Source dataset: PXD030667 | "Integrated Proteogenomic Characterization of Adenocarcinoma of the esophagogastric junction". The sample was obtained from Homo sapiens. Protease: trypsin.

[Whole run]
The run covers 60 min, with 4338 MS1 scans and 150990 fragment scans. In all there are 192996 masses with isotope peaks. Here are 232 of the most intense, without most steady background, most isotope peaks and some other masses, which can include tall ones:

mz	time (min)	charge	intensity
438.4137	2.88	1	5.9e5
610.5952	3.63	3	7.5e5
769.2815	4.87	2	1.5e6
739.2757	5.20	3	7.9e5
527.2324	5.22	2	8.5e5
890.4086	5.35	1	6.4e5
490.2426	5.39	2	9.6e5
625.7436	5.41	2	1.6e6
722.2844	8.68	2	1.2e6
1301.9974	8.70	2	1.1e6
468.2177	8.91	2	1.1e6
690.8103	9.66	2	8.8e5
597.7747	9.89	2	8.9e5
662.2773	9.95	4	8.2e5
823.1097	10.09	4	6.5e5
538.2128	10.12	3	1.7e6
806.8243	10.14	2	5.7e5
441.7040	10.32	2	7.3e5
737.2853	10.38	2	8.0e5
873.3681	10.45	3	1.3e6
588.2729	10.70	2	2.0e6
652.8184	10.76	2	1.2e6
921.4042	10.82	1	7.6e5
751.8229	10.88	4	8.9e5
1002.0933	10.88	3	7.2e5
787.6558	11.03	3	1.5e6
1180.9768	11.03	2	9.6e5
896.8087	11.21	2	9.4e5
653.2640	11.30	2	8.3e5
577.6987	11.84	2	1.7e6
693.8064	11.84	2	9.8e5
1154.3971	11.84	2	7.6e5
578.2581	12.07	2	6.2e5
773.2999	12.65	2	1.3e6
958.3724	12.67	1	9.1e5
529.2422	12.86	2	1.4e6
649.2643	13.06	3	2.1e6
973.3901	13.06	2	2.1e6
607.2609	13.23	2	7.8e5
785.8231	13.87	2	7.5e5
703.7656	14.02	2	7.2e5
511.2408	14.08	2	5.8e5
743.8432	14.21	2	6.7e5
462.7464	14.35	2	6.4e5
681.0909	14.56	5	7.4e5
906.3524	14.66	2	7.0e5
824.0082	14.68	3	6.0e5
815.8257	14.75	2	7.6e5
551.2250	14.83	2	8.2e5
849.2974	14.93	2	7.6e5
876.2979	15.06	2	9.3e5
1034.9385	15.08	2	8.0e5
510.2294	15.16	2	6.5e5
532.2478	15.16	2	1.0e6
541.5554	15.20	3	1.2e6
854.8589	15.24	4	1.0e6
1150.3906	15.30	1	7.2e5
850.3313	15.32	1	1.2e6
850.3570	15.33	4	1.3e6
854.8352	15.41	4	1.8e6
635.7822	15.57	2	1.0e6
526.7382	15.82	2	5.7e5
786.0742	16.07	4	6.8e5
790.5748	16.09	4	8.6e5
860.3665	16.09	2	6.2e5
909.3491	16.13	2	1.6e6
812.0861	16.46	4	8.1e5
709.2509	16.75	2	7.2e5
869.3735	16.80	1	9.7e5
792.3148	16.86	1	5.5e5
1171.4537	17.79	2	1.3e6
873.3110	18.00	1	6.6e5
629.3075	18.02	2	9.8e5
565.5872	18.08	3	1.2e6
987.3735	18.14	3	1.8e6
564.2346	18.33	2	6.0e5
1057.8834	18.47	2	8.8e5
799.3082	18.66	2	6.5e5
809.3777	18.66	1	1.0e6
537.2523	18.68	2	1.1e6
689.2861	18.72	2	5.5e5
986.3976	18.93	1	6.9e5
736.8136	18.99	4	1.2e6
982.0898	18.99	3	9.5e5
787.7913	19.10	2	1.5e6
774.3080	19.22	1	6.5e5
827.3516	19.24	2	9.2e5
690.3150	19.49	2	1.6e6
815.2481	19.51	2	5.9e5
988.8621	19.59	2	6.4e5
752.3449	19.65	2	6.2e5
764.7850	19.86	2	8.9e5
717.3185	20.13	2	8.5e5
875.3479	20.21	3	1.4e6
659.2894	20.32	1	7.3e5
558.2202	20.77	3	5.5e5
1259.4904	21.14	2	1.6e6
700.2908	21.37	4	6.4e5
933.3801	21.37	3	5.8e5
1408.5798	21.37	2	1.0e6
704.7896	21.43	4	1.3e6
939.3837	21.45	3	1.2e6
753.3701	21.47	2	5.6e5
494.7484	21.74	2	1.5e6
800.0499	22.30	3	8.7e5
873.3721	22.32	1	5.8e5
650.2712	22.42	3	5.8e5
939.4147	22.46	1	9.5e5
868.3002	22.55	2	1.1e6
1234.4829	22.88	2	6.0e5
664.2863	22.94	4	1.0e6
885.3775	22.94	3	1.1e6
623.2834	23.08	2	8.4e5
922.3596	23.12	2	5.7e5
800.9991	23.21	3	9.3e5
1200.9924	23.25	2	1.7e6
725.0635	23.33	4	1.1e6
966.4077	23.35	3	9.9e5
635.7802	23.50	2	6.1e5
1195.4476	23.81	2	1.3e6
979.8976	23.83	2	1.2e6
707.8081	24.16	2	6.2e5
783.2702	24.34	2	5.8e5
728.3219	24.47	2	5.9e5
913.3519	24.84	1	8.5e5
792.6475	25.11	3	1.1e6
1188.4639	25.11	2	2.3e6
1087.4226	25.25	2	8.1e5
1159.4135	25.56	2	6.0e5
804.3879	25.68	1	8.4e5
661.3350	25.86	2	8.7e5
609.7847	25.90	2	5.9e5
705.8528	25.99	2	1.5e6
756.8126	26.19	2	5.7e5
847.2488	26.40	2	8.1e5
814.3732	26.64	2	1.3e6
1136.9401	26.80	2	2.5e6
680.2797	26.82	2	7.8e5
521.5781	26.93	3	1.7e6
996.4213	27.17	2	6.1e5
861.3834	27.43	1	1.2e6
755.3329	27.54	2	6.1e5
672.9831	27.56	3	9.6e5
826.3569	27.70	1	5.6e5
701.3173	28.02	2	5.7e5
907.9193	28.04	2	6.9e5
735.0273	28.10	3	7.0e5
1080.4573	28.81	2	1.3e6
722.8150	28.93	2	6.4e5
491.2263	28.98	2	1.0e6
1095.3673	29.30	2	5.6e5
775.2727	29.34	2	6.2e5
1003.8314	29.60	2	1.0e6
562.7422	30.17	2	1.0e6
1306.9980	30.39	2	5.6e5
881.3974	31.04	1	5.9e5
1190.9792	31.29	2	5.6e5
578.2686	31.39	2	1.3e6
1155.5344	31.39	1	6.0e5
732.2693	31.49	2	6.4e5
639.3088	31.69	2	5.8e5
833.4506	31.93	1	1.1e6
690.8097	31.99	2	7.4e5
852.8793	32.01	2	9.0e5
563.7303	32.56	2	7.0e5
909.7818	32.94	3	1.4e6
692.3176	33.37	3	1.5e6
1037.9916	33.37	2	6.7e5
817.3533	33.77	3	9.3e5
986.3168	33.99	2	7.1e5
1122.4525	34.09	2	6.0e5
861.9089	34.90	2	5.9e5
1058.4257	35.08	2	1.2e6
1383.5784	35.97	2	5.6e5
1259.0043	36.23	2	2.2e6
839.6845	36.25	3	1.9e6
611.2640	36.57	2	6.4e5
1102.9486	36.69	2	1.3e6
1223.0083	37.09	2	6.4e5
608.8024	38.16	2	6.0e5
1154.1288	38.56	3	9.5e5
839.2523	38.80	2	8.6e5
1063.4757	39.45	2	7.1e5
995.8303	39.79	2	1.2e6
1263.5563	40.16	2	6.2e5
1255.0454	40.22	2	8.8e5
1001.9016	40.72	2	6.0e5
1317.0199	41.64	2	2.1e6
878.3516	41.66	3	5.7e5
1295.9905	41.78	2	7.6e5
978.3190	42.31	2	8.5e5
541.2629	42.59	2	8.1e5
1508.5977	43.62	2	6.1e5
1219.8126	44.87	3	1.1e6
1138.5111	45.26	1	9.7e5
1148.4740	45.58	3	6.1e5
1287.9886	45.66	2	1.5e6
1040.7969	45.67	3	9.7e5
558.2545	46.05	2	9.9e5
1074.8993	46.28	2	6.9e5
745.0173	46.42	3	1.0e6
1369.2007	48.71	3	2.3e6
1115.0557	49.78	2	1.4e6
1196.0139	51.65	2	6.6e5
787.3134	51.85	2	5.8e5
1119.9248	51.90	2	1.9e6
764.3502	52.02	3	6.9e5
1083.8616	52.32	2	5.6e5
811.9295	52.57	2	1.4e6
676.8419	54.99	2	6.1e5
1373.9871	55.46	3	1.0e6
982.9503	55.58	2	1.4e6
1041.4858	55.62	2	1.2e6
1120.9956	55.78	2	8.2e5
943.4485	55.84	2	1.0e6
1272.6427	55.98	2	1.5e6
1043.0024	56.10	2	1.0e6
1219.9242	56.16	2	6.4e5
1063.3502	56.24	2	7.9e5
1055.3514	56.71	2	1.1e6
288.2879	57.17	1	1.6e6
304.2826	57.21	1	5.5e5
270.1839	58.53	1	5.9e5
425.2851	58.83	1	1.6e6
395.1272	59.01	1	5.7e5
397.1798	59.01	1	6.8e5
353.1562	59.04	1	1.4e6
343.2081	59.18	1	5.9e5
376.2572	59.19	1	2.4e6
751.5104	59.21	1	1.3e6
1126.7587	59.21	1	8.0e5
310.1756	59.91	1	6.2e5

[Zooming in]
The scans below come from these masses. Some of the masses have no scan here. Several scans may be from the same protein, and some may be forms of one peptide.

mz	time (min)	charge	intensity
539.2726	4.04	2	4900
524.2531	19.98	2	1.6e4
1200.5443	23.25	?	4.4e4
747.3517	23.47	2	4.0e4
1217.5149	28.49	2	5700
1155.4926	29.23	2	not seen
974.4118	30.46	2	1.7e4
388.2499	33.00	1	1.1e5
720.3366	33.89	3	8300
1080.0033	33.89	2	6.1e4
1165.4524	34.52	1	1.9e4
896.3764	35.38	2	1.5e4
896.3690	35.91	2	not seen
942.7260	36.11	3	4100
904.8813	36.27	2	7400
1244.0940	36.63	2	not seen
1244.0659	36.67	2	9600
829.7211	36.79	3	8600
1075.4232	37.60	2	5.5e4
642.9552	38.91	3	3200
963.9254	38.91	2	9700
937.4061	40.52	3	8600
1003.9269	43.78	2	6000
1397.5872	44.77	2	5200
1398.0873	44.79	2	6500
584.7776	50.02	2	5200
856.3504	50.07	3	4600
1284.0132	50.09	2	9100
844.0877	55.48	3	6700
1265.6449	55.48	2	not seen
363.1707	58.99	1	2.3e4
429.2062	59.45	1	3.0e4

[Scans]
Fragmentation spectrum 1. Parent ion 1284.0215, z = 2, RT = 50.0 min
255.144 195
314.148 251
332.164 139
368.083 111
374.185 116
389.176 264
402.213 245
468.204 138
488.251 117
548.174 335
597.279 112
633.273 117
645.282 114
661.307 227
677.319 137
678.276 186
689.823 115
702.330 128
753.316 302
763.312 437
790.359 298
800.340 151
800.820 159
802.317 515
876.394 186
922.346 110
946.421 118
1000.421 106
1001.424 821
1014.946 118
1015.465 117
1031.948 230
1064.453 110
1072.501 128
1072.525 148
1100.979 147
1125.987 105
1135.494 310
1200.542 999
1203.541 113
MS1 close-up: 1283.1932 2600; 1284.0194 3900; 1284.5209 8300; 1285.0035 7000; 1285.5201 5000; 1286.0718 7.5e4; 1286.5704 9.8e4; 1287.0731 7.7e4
Putative peptide: AES[Phospho]PTPGMAQGMEPGAGQEGAMFVH
ID confidence: high, 90%
From: Vacuolar fusion protein MON1 homolog A (MON1A, Q86VX9)
Peak annotations:
y12 1200.542
y20(2+) 1001.424
b5-H2O 548.174
b8-H3PO4 753.316
y7 790.359
y3 402.213
y6 661.307
y2 255.144
b5-H3PO4 468.204
b3 368.083
b9 922.346

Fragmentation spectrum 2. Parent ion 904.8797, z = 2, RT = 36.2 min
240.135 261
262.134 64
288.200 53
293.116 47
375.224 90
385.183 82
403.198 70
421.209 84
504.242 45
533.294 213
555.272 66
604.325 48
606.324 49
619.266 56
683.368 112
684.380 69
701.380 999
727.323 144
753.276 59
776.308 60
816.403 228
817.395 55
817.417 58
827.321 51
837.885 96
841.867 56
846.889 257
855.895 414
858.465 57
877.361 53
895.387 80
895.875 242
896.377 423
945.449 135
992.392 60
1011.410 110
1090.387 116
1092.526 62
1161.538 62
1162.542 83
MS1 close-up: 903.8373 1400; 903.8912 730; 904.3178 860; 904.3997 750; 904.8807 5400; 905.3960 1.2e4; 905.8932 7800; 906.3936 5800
Putative peptide: EKYES[Phospho]FEDPAGTIDK
ID confidence: very high, 99%
From: Neurobeachin-like protein 2 (NBEAL2, Q6ZNJ1)
Peak annotations:
y7 701.380
precursor-NH3(2+) 896.377
precursor-H3PO4(2+) 855.895
b2-H2O 240.135
precursor-H2O(2+) 895.875
y8 816.403
y5 533.294
y13-H3PO4(2+) 727.323
y9 945.449
b8-H2O 1090.387
y7-H2O 683.368
y3 375.224
b3 421.209
y11-H3PO4 isotope 1162.542
b7-H3PO4 895.387
b3-H2O 403.198
internal PAGTID 555.272
y10 1092.526
y11-H3PO4 1161.538
y13(2+) 776.308
b5-H3PO4 619.266
y6 604.325

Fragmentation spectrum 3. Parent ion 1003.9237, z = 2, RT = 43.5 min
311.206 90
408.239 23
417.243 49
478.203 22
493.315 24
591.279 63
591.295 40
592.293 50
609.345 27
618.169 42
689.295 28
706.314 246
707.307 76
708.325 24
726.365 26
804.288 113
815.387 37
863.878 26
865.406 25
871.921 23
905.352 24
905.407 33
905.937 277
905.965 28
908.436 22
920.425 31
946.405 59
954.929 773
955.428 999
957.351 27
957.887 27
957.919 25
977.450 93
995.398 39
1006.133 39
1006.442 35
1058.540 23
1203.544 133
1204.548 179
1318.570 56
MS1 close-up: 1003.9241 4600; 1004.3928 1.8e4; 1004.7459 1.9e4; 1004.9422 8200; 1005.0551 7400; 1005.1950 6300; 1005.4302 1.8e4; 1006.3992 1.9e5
Putative peptide: S[Phospho]LKS[Phospho]LDPENSETELER
ID confidence: very high, 99%
From: Shootin-1 (SHTN1, A0MZ66)
Peak annotations:
precursor-H3PO4(2+) isotope 955.428
precursor-H3PO4(2+) 954.929
b6-H3PO4 706.314
y10 isotope 1204.548
y10 1203.544
b6 804.288
y8 977.450
b3-H3PO4 311.206
y11 1318.570
y3 417.243
precursor-NH3(2+) 995.398
y15(2+) 920.425
y14(2+) 863.878
b4-H3PO4 478.203

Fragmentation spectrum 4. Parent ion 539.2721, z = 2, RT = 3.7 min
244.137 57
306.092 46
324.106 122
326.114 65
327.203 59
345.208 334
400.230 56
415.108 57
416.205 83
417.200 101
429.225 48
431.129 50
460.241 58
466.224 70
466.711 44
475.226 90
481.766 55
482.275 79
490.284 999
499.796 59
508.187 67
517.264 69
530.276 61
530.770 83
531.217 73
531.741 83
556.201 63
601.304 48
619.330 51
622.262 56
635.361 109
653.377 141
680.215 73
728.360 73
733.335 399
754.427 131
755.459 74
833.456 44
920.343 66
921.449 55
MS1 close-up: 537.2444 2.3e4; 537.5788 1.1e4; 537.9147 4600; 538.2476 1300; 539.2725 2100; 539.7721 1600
Putative peptide: RS[Phospho]PSPKPTK
ID confidence: low, 60%
Competing matches: RSPS[Phospho]PKPTK - very low, 35%
The doubt is over which residue is modified.
From: RNA-binding protein with serine-rich domain 1 (RNPS1, Q15287)
Peak annotations for the first candidate:
precursor-H3PO4(2+) 490.284
b6 733.335
y3 345.208
b2 324.106
b6-H3PO4 635.361
precursor-NH3(2+) 530.770
b8(2+) 466.224
b4 508.187
precursor-H2O(2+) 530.276
y3-H2O 327.203
y8 921.449
b2-H2O 306.092
b8-H3PO4 833.456

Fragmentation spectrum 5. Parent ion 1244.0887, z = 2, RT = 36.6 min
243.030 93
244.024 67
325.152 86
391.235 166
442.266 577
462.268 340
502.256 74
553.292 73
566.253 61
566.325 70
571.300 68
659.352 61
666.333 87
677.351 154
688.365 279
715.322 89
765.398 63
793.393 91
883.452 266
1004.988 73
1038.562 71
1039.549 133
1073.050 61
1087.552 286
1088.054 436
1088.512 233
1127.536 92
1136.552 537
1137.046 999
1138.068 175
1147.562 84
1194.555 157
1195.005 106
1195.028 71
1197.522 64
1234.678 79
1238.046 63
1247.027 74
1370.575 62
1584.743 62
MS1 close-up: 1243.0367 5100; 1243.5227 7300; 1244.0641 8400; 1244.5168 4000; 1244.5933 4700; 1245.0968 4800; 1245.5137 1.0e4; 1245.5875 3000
Putative peptide: SQPPPVAPEPGPVPSS[Phospho]PSQEPPTK
ID confidence: moderate, 65%
Competing matches: SQPPPVAPEPGPVPS[Phospho]SPSQEPPTK - very low, 25%
The doubt is over which residue is modified.
From: UBX domain-containing protein 1 (UBXN1, Q04323)
Peak annotations for the first candidate:
y22(2+) isotope 1137.046
y4 442.266
y22(2+) 1136.552
y22-H3PO4(2+) isotope 1088.054
internal PPPVA 462.268
y22-H3PO4(2+) 1087.552
y8 883.452
internal PPPV 391.235
b7 677.351
y22-H2O(2+) 1127.536
y5-H2O 553.292
y5 571.300
y15 1584.743
b7-H2O 659.352

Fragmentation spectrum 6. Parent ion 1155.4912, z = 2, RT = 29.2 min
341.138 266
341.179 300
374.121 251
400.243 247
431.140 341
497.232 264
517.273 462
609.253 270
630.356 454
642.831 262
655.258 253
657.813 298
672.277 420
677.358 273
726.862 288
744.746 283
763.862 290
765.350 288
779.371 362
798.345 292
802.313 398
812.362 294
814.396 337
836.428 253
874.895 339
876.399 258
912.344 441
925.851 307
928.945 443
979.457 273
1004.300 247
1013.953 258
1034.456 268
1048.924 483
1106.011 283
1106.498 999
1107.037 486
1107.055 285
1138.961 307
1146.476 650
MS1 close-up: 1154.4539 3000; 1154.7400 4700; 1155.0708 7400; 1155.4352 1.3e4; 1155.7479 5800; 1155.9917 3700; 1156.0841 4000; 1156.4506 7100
Putative peptide: EDEGEIQPENKEDS[Phospho]IENVR
ID confidence: high, 90%
From: Shootin-1 (SHTN1, A0MZ66)
Peak annotations:
precursor-H3PO4(2+) 1106.498
precursor-H2O(2+) 1146.476
y4 517.273
y5 630.356
b4 431.140
y7-H3PO4 814.396
y11-H3PO4(2+) 657.813
b6-H2O 655.258
b3 374.121

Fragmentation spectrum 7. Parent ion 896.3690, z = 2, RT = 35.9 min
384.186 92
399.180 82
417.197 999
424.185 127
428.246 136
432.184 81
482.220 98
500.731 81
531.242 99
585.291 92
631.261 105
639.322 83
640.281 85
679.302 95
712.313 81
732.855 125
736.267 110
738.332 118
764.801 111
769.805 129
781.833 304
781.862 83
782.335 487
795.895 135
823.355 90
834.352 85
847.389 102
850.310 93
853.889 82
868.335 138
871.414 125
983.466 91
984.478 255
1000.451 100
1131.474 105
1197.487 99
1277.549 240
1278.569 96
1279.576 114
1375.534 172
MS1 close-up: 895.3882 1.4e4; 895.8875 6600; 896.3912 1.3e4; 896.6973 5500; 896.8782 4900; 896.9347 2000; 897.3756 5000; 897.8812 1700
Putative peptide: ISQVS[Phospho]SGETEYNPTEA
ID confidence: low, 55%
Competing matches: ISQVSS[Phospho]GETEYNPTEA - very low, 25%; IS[Phospho]QVSSGETEYNPTEA - very low, 5%
The doubt is over which residue is modified.
From: Neurobeachin-like protein 2 (NBEAL2, Q6ZNJ1)
Peak annotations for the first candidate:
y4 417.197
b12-H3PO4 1277.549
b12 1375.534
b8 868.335
b4 428.246
b9-H3PO4 871.414
precursor-H3PO4(2+) 847.389
b10-H3PO4 1000.451
y11 1197.487
y5 531.242
y7 823.355
y4-H2O 399.180

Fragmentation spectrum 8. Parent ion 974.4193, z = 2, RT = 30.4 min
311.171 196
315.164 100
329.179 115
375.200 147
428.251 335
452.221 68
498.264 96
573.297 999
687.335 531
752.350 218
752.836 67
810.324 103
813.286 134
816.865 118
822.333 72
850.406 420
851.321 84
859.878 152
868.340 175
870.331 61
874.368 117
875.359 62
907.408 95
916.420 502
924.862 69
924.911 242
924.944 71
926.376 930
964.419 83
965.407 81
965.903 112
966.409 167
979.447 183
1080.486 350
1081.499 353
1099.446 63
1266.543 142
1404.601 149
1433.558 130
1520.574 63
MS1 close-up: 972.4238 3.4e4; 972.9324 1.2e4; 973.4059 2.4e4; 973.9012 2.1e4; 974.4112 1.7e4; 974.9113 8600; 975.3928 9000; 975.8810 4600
Putative peptide: ISQVSS[Phospho]GETEYNPTEAR
ID confidence: high, 90%
Competing matches: ISQVS[Phospho]SGETEYNPTEAR - very low, 5%
The doubt is over which residue is modified.
From: Neurobeachin-like protein 2 (NBEAL2, Q6ZNJ1)
Peak annotations for the first candidate:
y5 573.297
y6 687.335
y7 850.406
y9 isotope 1081.499
y9 1080.486
b4 428.251
b3-H2O 311.171
y8 979.447
b8 868.340
precursor-NH3(2+) isotope 966.409
y3 375.200
y11 1266.543
y12 1433.558
y15(2+) 874.368
b3 329.179
precursor-NH3(2+) 965.903
y14(2+) 810.324
internal SQV 315.164
b5-NH3 498.264
b8-NH3 851.321
precursor-H2O(2+) 965.407
y13 1520.574

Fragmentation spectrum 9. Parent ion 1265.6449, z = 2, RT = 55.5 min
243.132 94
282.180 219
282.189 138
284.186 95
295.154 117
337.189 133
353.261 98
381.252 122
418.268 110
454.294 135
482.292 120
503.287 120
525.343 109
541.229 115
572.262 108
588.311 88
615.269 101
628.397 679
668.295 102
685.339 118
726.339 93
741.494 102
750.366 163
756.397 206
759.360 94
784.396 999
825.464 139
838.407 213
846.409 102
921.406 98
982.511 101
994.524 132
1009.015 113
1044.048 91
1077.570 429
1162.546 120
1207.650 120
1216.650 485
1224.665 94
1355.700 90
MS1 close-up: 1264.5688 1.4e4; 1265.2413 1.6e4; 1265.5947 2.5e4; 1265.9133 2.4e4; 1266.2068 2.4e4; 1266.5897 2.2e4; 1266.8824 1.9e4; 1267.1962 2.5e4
Putative peptide: RDNLGEVPLT[Phospho]PTEEASLPLAVTK
ID confidence: moderate, 75%
Competing matches: RDNLGEVPLTPTEEAS[Phospho]LPLAVTK - very low, 5%; RDNLGEVPLTPT[Phospho]EEASLPLAVTK - very low, 5%
The doubt is over which residue is modified.
From: Neurobeachin-like protein 2 (NBEAL2, Q6ZNJ1)
Peak annotations for the first candidate:
b7 784.396
y6 628.397
precursor-H3PO4(2+) 1216.650
b10-H3PO4 1077.570
internal PLA 282.180
a7 756.397
b9 994.524
internal PLAV 381.252
b6 685.339
y4 418.268
b6-NH3 668.295
y7 741.494
b16-H3PO4(2+) 846.409

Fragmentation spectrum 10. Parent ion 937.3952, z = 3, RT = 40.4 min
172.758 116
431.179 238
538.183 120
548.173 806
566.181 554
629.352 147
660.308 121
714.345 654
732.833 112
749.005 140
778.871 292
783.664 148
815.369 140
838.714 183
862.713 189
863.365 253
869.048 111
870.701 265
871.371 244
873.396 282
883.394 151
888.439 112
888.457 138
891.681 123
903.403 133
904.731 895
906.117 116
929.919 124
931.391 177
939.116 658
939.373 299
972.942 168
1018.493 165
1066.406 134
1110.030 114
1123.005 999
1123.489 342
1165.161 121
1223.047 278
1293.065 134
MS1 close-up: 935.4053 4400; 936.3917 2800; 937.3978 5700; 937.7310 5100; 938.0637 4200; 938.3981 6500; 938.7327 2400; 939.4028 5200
Putative peptide: AES[Phospho]PTPGM[Oxidation]AQGMEPGAGQEGAMFVHAR
ID confidence: very low, 30%
Competing matches: AES[Phospho]PTPGMAQGM[Oxidation]EPGAGQEGAMFVHAR - very low, 25%; AESPT[Phospho]PGM[Oxidation]AQGMEPGAGQEGAMFVHAR - very low, 5%
The doubt is over which residue is modified.
From: Vacuolar fusion protein MON1 homolog A (MON1A, Q86VX9), if the peptide is right
Peak annotations for the first candidate:
y22(2+) 1123.005
precursor-H3PO4(3+) 904.731
b5-H2O 548.173
y14(2+) 714.345
b5 566.181
y15(2+) 778.871
y25(3+) 870.701
precursor-H2O(3+) 931.391
y5 629.352
y8 888.457
b10 1066.406

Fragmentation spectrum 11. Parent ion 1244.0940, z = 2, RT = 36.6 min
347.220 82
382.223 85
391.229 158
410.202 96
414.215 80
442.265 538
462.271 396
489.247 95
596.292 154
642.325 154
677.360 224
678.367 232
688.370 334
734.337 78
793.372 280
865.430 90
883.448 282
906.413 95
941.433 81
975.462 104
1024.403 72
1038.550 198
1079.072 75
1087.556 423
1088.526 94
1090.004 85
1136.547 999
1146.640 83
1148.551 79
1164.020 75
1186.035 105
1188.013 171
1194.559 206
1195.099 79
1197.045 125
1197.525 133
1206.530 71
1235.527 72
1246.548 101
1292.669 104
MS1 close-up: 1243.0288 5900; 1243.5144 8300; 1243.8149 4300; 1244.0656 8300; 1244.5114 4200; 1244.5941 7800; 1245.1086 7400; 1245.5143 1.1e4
Putative peptide: SQPPPVAPEPGPVPSS[Phospho]PSQEPPTK
ID confidence: moderate, 65%
Competing matches: SQPPPVAPEPGPVPS[Phospho]SPSQEPPTK - very low, 20%
The doubt is over which residue is modified.
From: UBX domain-containing protein 1 (UBXN1, Q04323)
Peak annotations for the first candidate:
y22(2+) 1136.547
y4 442.265
y22-H3PO4(2+) 1087.556
internal PPPVA 462.271
y8 883.448
b7 677.360
b4 410.202
b5-H2O 489.247
y18(2+) 941.433
precursor-H3PO4(2+) 1195.099

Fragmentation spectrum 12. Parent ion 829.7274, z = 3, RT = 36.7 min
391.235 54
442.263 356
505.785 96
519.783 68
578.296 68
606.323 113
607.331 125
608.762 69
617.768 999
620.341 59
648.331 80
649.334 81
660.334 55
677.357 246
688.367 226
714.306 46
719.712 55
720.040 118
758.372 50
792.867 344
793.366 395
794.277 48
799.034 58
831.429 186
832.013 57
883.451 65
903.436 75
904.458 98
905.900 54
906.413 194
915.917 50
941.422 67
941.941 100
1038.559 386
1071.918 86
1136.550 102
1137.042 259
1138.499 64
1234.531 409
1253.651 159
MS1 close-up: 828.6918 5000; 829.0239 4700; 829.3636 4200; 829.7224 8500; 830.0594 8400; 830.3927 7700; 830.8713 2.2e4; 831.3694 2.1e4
Putative peptide: SQPPPVAPEPGPVPSS[Phospho]PSQEPPTK
ID confidence: moderate, 70%
Competing matches: SQPPPVAPEPGPVPS[Phospho]SPSQEPPTK - very low, 15%
The doubt is over which residue is modified.
From: UBX domain-containing protein 1 (UBXN1, Q04323)
Peak annotations for the first candidate:
y11(2+) 617.768
y11 1234.531
y15(2+) isotope 793.366
y4 442.263
y15(2+) 792.867
y22(2+) isotope 1137.042
b7 677.357
b13 1253.651
b6 606.323
y22(2+) 1136.550
y11-H2O(2+) 608.762
y18(2+) 941.422
y8 883.451
b7-NH3 660.334
y17(2+) 905.900
internal PPPV 391.235

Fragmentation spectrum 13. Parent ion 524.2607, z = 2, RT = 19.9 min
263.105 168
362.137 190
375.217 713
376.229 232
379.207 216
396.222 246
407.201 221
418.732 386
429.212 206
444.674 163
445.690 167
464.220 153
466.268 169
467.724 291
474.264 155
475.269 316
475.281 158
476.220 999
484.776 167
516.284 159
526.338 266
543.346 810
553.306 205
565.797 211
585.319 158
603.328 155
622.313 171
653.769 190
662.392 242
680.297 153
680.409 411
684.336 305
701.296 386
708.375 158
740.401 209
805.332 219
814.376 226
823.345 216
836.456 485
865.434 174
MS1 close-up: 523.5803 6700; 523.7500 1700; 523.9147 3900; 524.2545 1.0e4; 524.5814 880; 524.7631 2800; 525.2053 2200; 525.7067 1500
Putative peptide: LSS[Phospho]HPVLSK
ID confidence: high, 85%
Competing matches: LS[Phospho]SHPVLSK - very low, 15%
The doubt is over which residue is modified.
From: Sorting nexin-5 (SNX5, Q9Y5X3)
Peak annotations for the first candidate:
y5 543.346
y7-H3PO4(2+) 375.217
y8-H3PO4 836.456
y6 680.409
y8-H3PO4(2+) 418.732
b6 701.296
y8(2+) 467.724
y6-H2O 662.392
b7 814.376
b4-H3PO4 407.201
precursor-H3PO4(2+) 475.281
b6-H3PO4 603.328

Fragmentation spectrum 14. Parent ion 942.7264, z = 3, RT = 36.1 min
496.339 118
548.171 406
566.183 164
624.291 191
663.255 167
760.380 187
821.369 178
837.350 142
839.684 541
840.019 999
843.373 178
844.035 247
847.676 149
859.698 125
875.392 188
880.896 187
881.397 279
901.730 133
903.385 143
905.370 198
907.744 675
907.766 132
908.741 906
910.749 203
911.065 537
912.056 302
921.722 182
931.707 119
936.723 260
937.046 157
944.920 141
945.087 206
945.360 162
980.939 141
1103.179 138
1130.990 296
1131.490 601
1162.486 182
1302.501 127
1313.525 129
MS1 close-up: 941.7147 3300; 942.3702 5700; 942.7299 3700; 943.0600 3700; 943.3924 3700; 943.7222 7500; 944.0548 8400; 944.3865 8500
Putative peptide: AES[Phospho]PTPGM[Oxidation]AQGM[Oxidation]EPGAGQEGAMFVHAR
ID confidence: low, 45%
Competing matches: AES[Phospho]PTPGM[Oxidation]AQGMEPGAGQEGAM[Oxidation]FVHAR - very low, 5%; AESPT[Phospho]PGM[Oxidation]AQGM[Oxidation]EPGAGQEGAMFVHAR - very low, 5%
The doubt is over which residue is modified.
From: Vacuolar fusion protein MON1 homolog A (MON1A, Q86VX9), if the peptide is right
Peak annotations for the first candidate:
y22(2+) isotope 1131.490
b5-H2O 548.171
y22(2+) 1130.990
y17(2+) isotope 881.397
precursor-H2O(3+) 936.723
y6 760.380
y17(2+) 880.896
y16-H2O(2+) 843.373
b5 566.183
precursor-NH3(3+) 937.046
y18(2+) 944.920
y25(2+) 1313.525

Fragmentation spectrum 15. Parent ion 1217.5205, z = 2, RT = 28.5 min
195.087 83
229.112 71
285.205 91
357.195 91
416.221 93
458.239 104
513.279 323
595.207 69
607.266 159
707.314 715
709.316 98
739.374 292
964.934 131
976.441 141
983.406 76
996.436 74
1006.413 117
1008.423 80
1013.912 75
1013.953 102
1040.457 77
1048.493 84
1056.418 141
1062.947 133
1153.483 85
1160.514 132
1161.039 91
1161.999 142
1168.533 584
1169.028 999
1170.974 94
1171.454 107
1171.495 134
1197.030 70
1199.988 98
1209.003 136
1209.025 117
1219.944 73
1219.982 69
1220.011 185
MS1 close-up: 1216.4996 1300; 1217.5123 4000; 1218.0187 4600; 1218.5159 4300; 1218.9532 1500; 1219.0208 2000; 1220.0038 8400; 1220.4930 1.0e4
Putative peptide: KRSSEC[Carbamidomethyl]LDGTLT[Phospho]PSDGQSMER
ID confidence: very low, 25%
Competing matches: KRS[Phospho]SEC[Carbamidomethyl]LDGTLTPSDGQSMER - very low, 25%; KRSS[Phospho]EC[Carbamidomethyl]LDGTLTPSDGQSMER - very low, 20%; KRSSEC[Carbamidomethyl]LDGT[Phospho]LTPSDGQSMER - very low, 15%
The doubt is over which residue is modified.
From: Vacuolar fusion protein MON1 homolog A (MON1A, Q86VX9)
Peak annotations for the first candidate:
precursor-H3PO4(2+) isotope 1169.028
y6 707.314
precursor-H3PO4(2+) 1168.533
b8 976.441
precursor-NH3(2+) 1209.003
y9 1006.413
b2 285.205
y20(2+) 1153.483

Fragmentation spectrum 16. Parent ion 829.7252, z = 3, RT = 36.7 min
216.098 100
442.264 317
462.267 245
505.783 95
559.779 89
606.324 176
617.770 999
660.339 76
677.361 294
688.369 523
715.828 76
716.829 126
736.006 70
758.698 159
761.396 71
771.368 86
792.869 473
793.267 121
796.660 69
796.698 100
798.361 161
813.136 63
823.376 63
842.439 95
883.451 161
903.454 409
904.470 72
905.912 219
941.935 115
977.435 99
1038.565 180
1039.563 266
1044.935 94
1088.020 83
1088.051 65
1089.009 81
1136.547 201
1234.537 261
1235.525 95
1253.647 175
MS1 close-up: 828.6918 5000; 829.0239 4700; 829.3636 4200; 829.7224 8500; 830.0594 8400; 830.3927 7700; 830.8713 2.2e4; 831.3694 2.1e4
Putative peptide: SQPPPVAPEPGPVPSS[Phospho]PSQEPPTK
ID confidence: moderate, 70%
Competing matches: SQPPPVAPEPGPVPS[Phospho]SPSQEPPTK - very low, 15%
The doubt is over which residue is modified.
From: UBX domain-containing protein 1 (UBXN1, Q04323)
Peak annotations for the first candidate:
y11(2+) 617.770
y15(2+) 792.869
b9 903.454
y4 442.264
b7 677.361
y11 1234.537
internal PPPVA 462.267
y17(2+) 905.912
y22(2+) 1136.547
b6 606.324
b13 1253.647
y8 883.451
b2 216.098
y21(2+) 1088.020
b7-NH3 660.339
y13(2+) 715.828

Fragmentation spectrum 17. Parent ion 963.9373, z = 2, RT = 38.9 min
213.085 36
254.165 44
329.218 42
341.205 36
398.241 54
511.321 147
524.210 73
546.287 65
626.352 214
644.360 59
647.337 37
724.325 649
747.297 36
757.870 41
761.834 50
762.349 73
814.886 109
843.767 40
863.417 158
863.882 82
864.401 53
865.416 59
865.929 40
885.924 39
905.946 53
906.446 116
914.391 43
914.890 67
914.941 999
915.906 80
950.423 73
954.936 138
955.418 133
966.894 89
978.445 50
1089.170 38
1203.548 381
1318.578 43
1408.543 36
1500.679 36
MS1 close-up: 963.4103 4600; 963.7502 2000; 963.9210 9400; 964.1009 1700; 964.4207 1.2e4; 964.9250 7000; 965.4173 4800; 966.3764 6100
Compared with scan 3, this peptide measures about 79.97 Da lighter. The peaks in common include scan 3's y10, y11 and y14(2+). Shifted by that mass: that scan's b6 to 724.325.
Putative peptide: SLKS[Phospho]LDPENSETELER
ID confidence: very high, 99%
From: Shootin-1 (SHTN1, A0MZ66)
Peak annotations:
precursor-H3PO4(2+) 914.941
b6 724.325
y10 1203.548
b6-H3PO4 626.352
y7 863.417
b5-H3PO4 511.321
precursor-H2O(2+) 954.936
precursor-NH3(2+) 955.418
y14-H3PO4(2+) 814.886
y14(2+) 863.882
internal KS[Phospho]LD 524.210
b8 950.423
y4 546.287
b4-H3PO4 398.241
y11 1318.578
b3 329.218
y5 647.337
internal DP 213.085
y13-H3PO4 1500.679

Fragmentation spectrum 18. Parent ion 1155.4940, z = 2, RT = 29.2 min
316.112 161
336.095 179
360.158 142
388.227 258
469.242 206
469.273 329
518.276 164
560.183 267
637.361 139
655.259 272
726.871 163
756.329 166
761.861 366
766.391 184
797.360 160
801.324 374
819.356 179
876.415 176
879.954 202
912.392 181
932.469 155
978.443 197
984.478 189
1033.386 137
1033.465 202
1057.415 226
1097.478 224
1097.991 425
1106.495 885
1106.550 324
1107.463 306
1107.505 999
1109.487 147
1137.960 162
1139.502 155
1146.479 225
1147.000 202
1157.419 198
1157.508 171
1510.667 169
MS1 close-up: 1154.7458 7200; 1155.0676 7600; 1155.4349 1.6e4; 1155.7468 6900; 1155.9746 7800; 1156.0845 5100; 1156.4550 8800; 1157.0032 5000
Putative peptide: EDEGEIQPENKEDS[Phospho]IENVR
ID confidence: high, 90%
From: Shootin-1 (SHTN1, A0MZ66)
Peak annotations:
precursor-H3PO4(2+) 1106.495
b7 801.324
b6-H2O 655.259
b5 560.183
y3 388.227
precursor-H2O(2+) 1146.479
internal PENK 469.242
y17(2+) 1033.465
precursor-NH3(2+) 1147.000
y17-H3PO4(2+) 984.478
y7 912.392
y13(2+) 819.356
internal EGE 316.112
y6 797.360

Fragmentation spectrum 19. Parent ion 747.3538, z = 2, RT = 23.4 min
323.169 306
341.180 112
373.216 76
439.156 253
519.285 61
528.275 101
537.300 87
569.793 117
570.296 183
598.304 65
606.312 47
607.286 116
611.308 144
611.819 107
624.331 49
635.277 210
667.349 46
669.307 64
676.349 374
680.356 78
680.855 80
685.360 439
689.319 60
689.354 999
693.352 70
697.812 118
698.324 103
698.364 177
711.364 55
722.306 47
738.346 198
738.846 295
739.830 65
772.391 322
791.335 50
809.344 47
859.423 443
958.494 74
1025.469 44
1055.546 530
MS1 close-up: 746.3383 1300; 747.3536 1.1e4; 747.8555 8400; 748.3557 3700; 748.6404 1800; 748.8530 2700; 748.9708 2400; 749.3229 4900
Putative peptide: VGTT[Phospho]PVSSPSQTPR
ID confidence: high, 95%
Competing matches: VGT[Phospho]TPVSSPSQTPR - very low, 5%
The doubt is over which residue is modified.
From: Neurobeachin-like protein 2 (NBEAL2, Q6ZNJ1)
Peak annotations for the first candidate:
y10 1055.546
y8 859.423
y6 685.360
y7 772.391
precursor-NH3(2+) 738.846
b4 439.156
b6 635.277
precursor-H2O(2+) 738.346
y5-H2O 570.296
precursor-H3PO4(2+) 698.364
y13(2+) 697.812
y11-H3PO4(2+) 569.793
a6 607.286
b4-H3PO4 341.180
y10(2+) 528.275
b6-H3PO4 537.300
y3 373.216
y9 958.494
y12(2+) 669.307
b8-H3PO4 711.364
b8-H2O 791.335
b7-H3PO4 624.331
b8 809.344
b7 722.306
y6-H2O 667.349

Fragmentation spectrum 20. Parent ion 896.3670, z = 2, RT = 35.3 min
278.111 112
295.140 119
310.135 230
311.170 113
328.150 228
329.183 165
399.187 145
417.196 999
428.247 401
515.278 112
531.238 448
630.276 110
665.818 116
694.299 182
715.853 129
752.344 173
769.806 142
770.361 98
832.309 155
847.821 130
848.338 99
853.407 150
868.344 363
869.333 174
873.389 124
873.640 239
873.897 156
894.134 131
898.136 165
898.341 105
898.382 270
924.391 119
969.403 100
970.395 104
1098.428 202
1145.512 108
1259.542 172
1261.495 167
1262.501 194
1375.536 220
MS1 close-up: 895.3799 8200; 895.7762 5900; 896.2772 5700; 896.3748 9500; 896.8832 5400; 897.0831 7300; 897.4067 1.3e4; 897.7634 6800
Relative to scan 8, this peptide measures about 156.10 Da lighter. Recurring here: that scan's b3, b4 and b8. Shifted by that mass: that scan's y5 to 417.196 (y4 here), y6 to 531.238 (y5 here), y7 to 694.299 (y6 here), y9 to 924.391 (y8 here).
Putative peptide: ISQVSS[Phospho]GETEYNPTEA
ID confidence: high, 95%
From: Neurobeachin-like protein 2 (NBEAL2, Q6ZNJ1)
Peak annotations:
y4 417.196
y5 531.238
b4 428.247
b8 868.344
internal PTE 328.150
b12 1375.536
b10 1098.428
b11 isotope 1262.501
y6 694.299
b11 1261.495
b3 329.183
y4-H2O 399.187
y8 924.391
b3-H2O 311.170
internal YN 278.111
b5 515.278
b8-H3PO4 770.361

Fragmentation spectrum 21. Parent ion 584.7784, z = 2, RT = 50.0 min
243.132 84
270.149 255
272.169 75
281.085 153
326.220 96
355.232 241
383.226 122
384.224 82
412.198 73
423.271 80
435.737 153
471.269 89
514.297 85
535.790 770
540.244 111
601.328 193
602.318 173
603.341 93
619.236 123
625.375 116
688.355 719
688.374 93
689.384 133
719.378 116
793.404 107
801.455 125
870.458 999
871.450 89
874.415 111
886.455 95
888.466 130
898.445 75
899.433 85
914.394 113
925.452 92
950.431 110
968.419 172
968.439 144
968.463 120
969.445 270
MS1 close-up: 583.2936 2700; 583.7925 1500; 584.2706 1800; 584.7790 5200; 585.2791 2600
Putative peptide: SIS[Phospho]LSSLEPR
ID confidence: high, 95%
From: Neurobeachin-like protein 2 (NBEAL2, Q6ZNJ1)
Peak annotations:
y8-H3PO4 870.458
precursor-H3PO4(2+) 535.790
y6 688.355
b3-H3PO4 270.149
y5 601.328
y8-H3PO4(2+) 435.737
y8 968.439
y7 801.455
b4-H3PO4 383.226
y8-H2O 950.431
y4 514.297
internal LE 243.132
y2 272.169

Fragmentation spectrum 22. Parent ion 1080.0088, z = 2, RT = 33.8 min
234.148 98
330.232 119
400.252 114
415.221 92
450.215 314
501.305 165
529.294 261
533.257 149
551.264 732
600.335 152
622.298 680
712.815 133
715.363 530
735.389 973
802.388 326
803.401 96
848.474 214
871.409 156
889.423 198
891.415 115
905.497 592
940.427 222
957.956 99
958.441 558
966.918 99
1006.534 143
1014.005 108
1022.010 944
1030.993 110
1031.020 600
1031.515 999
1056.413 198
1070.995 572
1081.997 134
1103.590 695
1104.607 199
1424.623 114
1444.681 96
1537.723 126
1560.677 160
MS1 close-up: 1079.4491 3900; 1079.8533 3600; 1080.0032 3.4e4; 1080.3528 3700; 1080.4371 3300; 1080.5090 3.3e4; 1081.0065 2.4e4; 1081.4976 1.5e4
Putative peptide: KVTAEADSSS[Phospho]PTGILATSESK
ID confidence: very high, 98%
From: Shootin-1 (SHTN1, A0MZ66)
Peak annotations:
precursor-H3PO4(2+) isotope 1031.515
y7 735.389
y5 551.264
y11 1103.590
y6 622.298
precursor-H3PO4(2+) 1031.020
y9 905.497
precursor-H2O(2+) 1070.995
b10-H3PO4 958.441
b7 715.363
b8 802.388
y4 450.215
b5 529.294
y8 848.474
b9 889.423
b10 1056.413
a5 501.305
b9-H2O 871.409
b6 600.335
y5-H2O 533.257
y10 1006.534
b14(2+) 712.815
b15 1537.723
b14 1424.623
b4 400.252
b20-H3PO4(2+) 957.956
y2 234.148
y14 1444.681

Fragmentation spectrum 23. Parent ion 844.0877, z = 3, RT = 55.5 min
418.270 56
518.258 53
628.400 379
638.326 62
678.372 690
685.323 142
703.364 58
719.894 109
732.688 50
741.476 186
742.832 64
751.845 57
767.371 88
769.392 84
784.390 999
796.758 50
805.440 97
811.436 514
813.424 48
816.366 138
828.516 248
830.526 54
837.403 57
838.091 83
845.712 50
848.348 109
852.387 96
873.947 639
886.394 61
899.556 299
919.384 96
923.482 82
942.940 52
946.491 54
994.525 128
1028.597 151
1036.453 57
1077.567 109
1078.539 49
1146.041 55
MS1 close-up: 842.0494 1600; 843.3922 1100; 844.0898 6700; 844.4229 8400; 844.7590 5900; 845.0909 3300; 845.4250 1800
Putative peptide: RDNLGEVPLT[Phospho]PTEEASLPLAVTK
ID confidence: high, 95%
From: Neurobeachin-like protein 2 (NBEAL2, Q6ZNJ1)
Peak annotations:
b7 784.390
y13(2+) 678.372
y16(2+) 873.947
precursor-H3PO4(3+) 811.436
y6 628.400
y9 899.556
y8 828.516
y10 1028.597
b6 685.323
b14(2+) 816.366
b9 994.525
b10-H3PO4 1077.567
y14-H3PO4(2+) 719.894
b7-NH3 767.371
precursor-H2O(3+) 838.091
y17(2+) 923.482
b16-H2O(2+) 886.394
b13(2+) 751.845
b17-H2O(2+) 942.940

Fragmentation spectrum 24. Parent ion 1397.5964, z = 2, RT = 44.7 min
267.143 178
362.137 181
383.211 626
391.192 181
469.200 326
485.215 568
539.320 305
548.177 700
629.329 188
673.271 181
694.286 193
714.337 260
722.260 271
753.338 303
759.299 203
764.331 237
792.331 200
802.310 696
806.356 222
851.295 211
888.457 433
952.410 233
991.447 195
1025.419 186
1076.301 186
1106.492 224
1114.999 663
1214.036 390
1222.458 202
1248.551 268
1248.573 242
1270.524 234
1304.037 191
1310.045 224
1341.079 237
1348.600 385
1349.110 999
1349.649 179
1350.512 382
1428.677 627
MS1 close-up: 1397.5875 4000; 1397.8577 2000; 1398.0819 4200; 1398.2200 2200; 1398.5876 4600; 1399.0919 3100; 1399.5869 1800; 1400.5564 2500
Putative peptide: AES[Phospho]PTPGMAQGMEPGAGQEGAMFVHAR
ID confidence: moderate, 75%
Competing matches: AESPT[Phospho]PGMAQGMEPGAGQEGAMFVHAR - very low, 15%
The doubt is over which residue is modified.
From: Vacuolar fusion protein MON1 homolog A (MON1A, Q86VX9)
Peak annotations for the first candidate:
precursor-H3PO4(2+) isotope 1349.110
b5-H2O 548.177
y22(2+) 1114.999
y3 383.211
internal PGMAQ 485.215
y8 888.457
y24(2+) 1214.036
precursor-H3PO4(2+) 1348.600
b8-H3PO4 753.338
y14(2+) 714.337
y25-H3PO4(2+) 1248.573
b10-H3PO4 952.410
y22-NH3(2+) 1106.492
b8 851.295

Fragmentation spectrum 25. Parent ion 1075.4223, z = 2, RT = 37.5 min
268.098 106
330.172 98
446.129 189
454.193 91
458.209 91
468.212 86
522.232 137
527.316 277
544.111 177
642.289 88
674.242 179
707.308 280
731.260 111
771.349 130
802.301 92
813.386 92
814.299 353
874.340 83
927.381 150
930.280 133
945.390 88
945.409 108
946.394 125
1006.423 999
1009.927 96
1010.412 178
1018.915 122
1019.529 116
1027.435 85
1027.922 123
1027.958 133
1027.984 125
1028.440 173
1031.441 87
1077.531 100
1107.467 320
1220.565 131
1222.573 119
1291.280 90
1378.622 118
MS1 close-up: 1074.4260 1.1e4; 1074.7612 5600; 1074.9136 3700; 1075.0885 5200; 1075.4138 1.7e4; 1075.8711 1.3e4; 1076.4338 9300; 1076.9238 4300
Putative peptide: S[Phospho]SEC[Carbamidomethyl]LDGTLTPSDGQSMER
ID confidence: low, 50%
Competing matches: SS[Phospho]EC[Carbamidomethyl]LDGTLTPSDGQSMER - low, 40%
The doubt is over which residue is modified.
From: Vacuolar fusion protein MON1 homolog A (MON1A, Q86VX9)
Peak annotations for the first candidate:
y9 1006.423
y10 1107.467
y6 707.308
b4-H3PO4 446.129
b6-H3PO4 674.242
b4 544.111
y4 522.232
b8 930.280
y11 1220.565
y13 1378.622
b7-H3PO4 731.260
b9-H3PO4 945.390

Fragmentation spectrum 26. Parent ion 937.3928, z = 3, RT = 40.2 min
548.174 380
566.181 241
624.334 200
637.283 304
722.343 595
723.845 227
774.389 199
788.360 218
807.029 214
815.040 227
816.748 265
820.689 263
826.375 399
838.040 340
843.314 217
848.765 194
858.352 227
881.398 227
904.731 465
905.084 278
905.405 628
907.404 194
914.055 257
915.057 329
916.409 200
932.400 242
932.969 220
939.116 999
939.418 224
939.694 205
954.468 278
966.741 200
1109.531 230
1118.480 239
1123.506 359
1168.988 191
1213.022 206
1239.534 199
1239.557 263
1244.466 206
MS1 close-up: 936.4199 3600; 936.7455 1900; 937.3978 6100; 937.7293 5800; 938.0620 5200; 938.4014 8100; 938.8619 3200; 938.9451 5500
Putative peptide: AES[Phospho]PTPGMAQGMEPGAGQEGAM[Oxidation]FVHAR
ID confidence: low, 45%
Competing matches: AESPT[Phospho]PGMAQGMEPGAGQEGAM[Oxidation]FVHAR - very low, 10%
The doubt is over which residue is modified.
From: Vacuolar fusion protein MON1 homolog A (MON1A, Q86VX9), if the peptide is right
Peak annotations for the first candidate:
y14(2+) 722.343
precursor-H3PO4(3+) 904.731
b5-H2O 548.174
b5 566.181
y24(3+) 815.040
y24-H2O(2+) 1213.022

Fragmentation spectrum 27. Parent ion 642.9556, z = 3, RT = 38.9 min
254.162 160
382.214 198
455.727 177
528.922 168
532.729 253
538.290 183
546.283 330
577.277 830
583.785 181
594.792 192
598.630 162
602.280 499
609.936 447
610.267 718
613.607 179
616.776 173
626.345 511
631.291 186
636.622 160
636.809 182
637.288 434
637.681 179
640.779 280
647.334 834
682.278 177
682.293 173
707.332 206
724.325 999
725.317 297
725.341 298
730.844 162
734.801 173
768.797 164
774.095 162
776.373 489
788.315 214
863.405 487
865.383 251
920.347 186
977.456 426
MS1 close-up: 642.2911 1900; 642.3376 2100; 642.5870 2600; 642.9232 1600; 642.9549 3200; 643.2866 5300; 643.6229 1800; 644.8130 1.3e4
Putative peptide: S[Phospho]LKSLDPENSETELER
ID confidence: low, 45%
Competing matches: SLKS[Phospho]LDPENSETELER - low, 45%
The doubt is over which residue is modified.
From: Shootin-1 (SHTN1, A0MZ66)
Peak annotations for the first candidate:
b6 724.325
y5 647.334
b6-H3PO4 626.345
y10(2+) 602.280
y6 776.373
y7 863.405
precursor-NH3(3+) 637.288
y8 977.456
y4 546.283
b11(2+) 640.779
b9(2+) 532.729
y12-H2O(2+) 707.332
b12-H2O(2+) 682.293

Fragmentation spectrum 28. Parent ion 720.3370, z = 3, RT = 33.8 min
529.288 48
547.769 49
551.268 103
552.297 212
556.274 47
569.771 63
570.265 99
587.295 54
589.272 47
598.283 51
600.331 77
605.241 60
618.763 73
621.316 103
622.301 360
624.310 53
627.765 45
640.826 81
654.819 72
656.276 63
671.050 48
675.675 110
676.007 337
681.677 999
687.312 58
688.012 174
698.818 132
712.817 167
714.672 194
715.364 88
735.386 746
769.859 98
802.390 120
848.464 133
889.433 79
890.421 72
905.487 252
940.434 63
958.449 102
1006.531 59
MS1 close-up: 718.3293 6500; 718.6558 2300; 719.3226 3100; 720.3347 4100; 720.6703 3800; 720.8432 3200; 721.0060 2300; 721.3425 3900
Same neutral mass as scan 22, in a different charge state and at about the same time. Shared peaks include scan 22's b9, b14(2+), y5, y6, y7, y8, y9 and y10.
Putative peptide: KVTAEADSSS[Phospho]PTGILATSESK
ID confidence: moderate, 80%
Competing matches: KVTAEADSS[Phospho]SPTGILATSESK - very low, 15%
The doubt is over which residue is modified.
From: Shootin-1 (SHTN1, A0MZ66)
Peak annotations for the first candidate:
y7 735.386
y6 622.301
y9 905.487
y11(2+) 552.297
precursor-NH3(3+) 714.672
b14(2+) 712.817
y8 848.464
b8 802.390
y5 551.268
b10-H3PO4 958.449
b7 715.364
b9 889.433
b6 600.331
b12-H2O(2+) 618.763
b13(2+) 656.276
y10 1006.531
b5 529.288
b12(2+) 627.765

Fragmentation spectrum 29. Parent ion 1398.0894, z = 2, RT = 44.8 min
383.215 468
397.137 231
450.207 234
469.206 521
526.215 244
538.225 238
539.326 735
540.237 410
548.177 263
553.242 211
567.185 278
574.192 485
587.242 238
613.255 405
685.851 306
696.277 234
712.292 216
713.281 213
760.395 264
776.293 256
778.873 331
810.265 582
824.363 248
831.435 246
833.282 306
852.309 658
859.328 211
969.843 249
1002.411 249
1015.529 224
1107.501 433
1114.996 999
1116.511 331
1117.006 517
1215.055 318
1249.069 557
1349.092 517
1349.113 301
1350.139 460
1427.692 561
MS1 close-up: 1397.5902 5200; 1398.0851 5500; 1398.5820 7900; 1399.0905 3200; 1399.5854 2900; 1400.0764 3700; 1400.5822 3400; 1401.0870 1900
Putative peptide: AES[Phospho]PTPGMAQGMEPGAGQEGAMFVHAR at M+1
ID confidence: low, 50%
Competing matches: AESPT[Phospho]PGMAQGMEPGAGQEGAMFVHAR at M+1 - very low, 35%
The doubt is over which residue is modified.
From: Vacuolar fusion protein MON1 homolog A (MON1A, Q86VX9)
Peak annotations for the first candidate:
y22(2+) 1114.996
y14 1427.692
y3 383.215
y15(2+) 778.873
b8-H2O 833.282
y6 760.395
b5-H2O 548.177
b9-H3PO4 824.363
y7 831.435

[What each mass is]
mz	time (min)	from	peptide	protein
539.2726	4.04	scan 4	RS[Phospho]PSPKPTK (site uncertain)	RNPS1
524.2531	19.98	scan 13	LSS[Phospho]HPVLSK (site uncertain)	SNX5
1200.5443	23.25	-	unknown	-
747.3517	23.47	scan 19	VGTT[Phospho]PVSSPSQTPR (site uncertain)	NBEAL2
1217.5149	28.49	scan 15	KRSSEC[Carbamidomethyl]LDGTLT[Phospho]PSDGQSMER (site uncertain)	MON1A
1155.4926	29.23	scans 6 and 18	EDEGEIQPENKEDS[Phospho]IENVR	SHTN1
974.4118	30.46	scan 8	ISQVSS[Phospho]GETEYNPTEAR (site uncertain)	NBEAL2
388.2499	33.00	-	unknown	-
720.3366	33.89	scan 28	KVTAEADSSS[Phospho]PTGILATSESK (site uncertain)	SHTN1
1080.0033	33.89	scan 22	KVTAEADSSS[Phospho]PTGILATSESK	SHTN1
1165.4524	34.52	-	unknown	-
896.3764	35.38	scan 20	ISQVSS[Phospho]GETEYNPTEA	NBEAL2
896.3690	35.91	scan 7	ISQVS[Phospho]SGETEYNPTEA (site uncertain)	NBEAL2
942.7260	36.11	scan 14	AES[Phospho]PTPGM[Oxidation]AQGM[Oxidation]EPGAGQEGAMFVHAR (only a guess)	MON1A, if the peptide is right
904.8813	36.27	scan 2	EKYES[Phospho]FEDPAGTIDK	NBEAL2
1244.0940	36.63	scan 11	SQPPPVAPEPGPVPSS[Phospho]PSQEPPTK (site uncertain)	UBXN1
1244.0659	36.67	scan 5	SQPPPVAPEPGPVPSS[Phospho]PSQEPPTK (site uncertain)	UBXN1
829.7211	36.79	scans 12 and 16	SQPPPVAPEPGPVPSS[Phospho]PSQEPPTK (site uncertain)	UBXN1
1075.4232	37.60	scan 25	S[Phospho]SEC[Carbamidomethyl]LDGTLTPSDGQSMER (site uncertain)	MON1A
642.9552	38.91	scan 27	S[Phospho]LKSLDPENSETELER (site uncertain)	SHTN1
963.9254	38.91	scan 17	SLKS[Phospho]LDPENSETELER	SHTN1
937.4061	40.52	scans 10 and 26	AES[Phospho]PTPGMAQGMEPGAGQEGAM[Oxidation]FVHAR (only a guess)	MON1A, if the peptide is right
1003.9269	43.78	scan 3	S[Phospho]LKS[Phospho]LDPENSETELER	SHTN1
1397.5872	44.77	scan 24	AES[Phospho]PTPGMAQGMEPGAGQEGAMFVHAR (site uncertain)	MON1A
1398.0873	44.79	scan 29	AES[Phospho]PTPGMAQGMEPGAGQEGAMFVHAR at M+1 (site uncertain)	MON1A
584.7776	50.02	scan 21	SIS[Phospho]LSSLEPR	NBEAL2
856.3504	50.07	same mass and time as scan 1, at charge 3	AES[Phospho]PTPGMAQGMEPGAGQEGAMFVH	MON1A
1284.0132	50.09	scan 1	AES[Phospho]PTPGMAQGMEPGAGQEGAMFVH	MON1A
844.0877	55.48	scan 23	RDNLGEVPLT[Phospho]PTEEASLPLAVTK	NBEAL2
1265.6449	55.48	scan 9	RDNLGEVPLT[Phospho]PTEEASLPLAVTK (site uncertain)	NBEAL2
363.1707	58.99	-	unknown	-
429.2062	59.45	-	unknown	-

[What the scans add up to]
- Scans 1, 15, 24, 25 and 29: 4 peptides of Vacuolar fusion protein MON1 homolog A (MON1A, Q86VX9). These scans cover residues 105-152 of its 652 residues. Scans 10, 14 and 26 may belong here too.
- Scans 2, 7, 8, 9, 19, 20, 21 and 23: 6 peptides of Neurobeachin-like protein 2 (NBEAL2, Q6ZNJ1). These scans cover residues 37-46, 1858-1880, 2006-2019, 2139-2153 and 2738-2754 of its 2754 residues.
- Scans 3, 6, 17, 18, 22, 27 and 28: 3 peptides of Shootin-1 (SHTN1, A0MZ66). These scans cover residues 464-479, 485-505 and 606-624 of its 631 residues.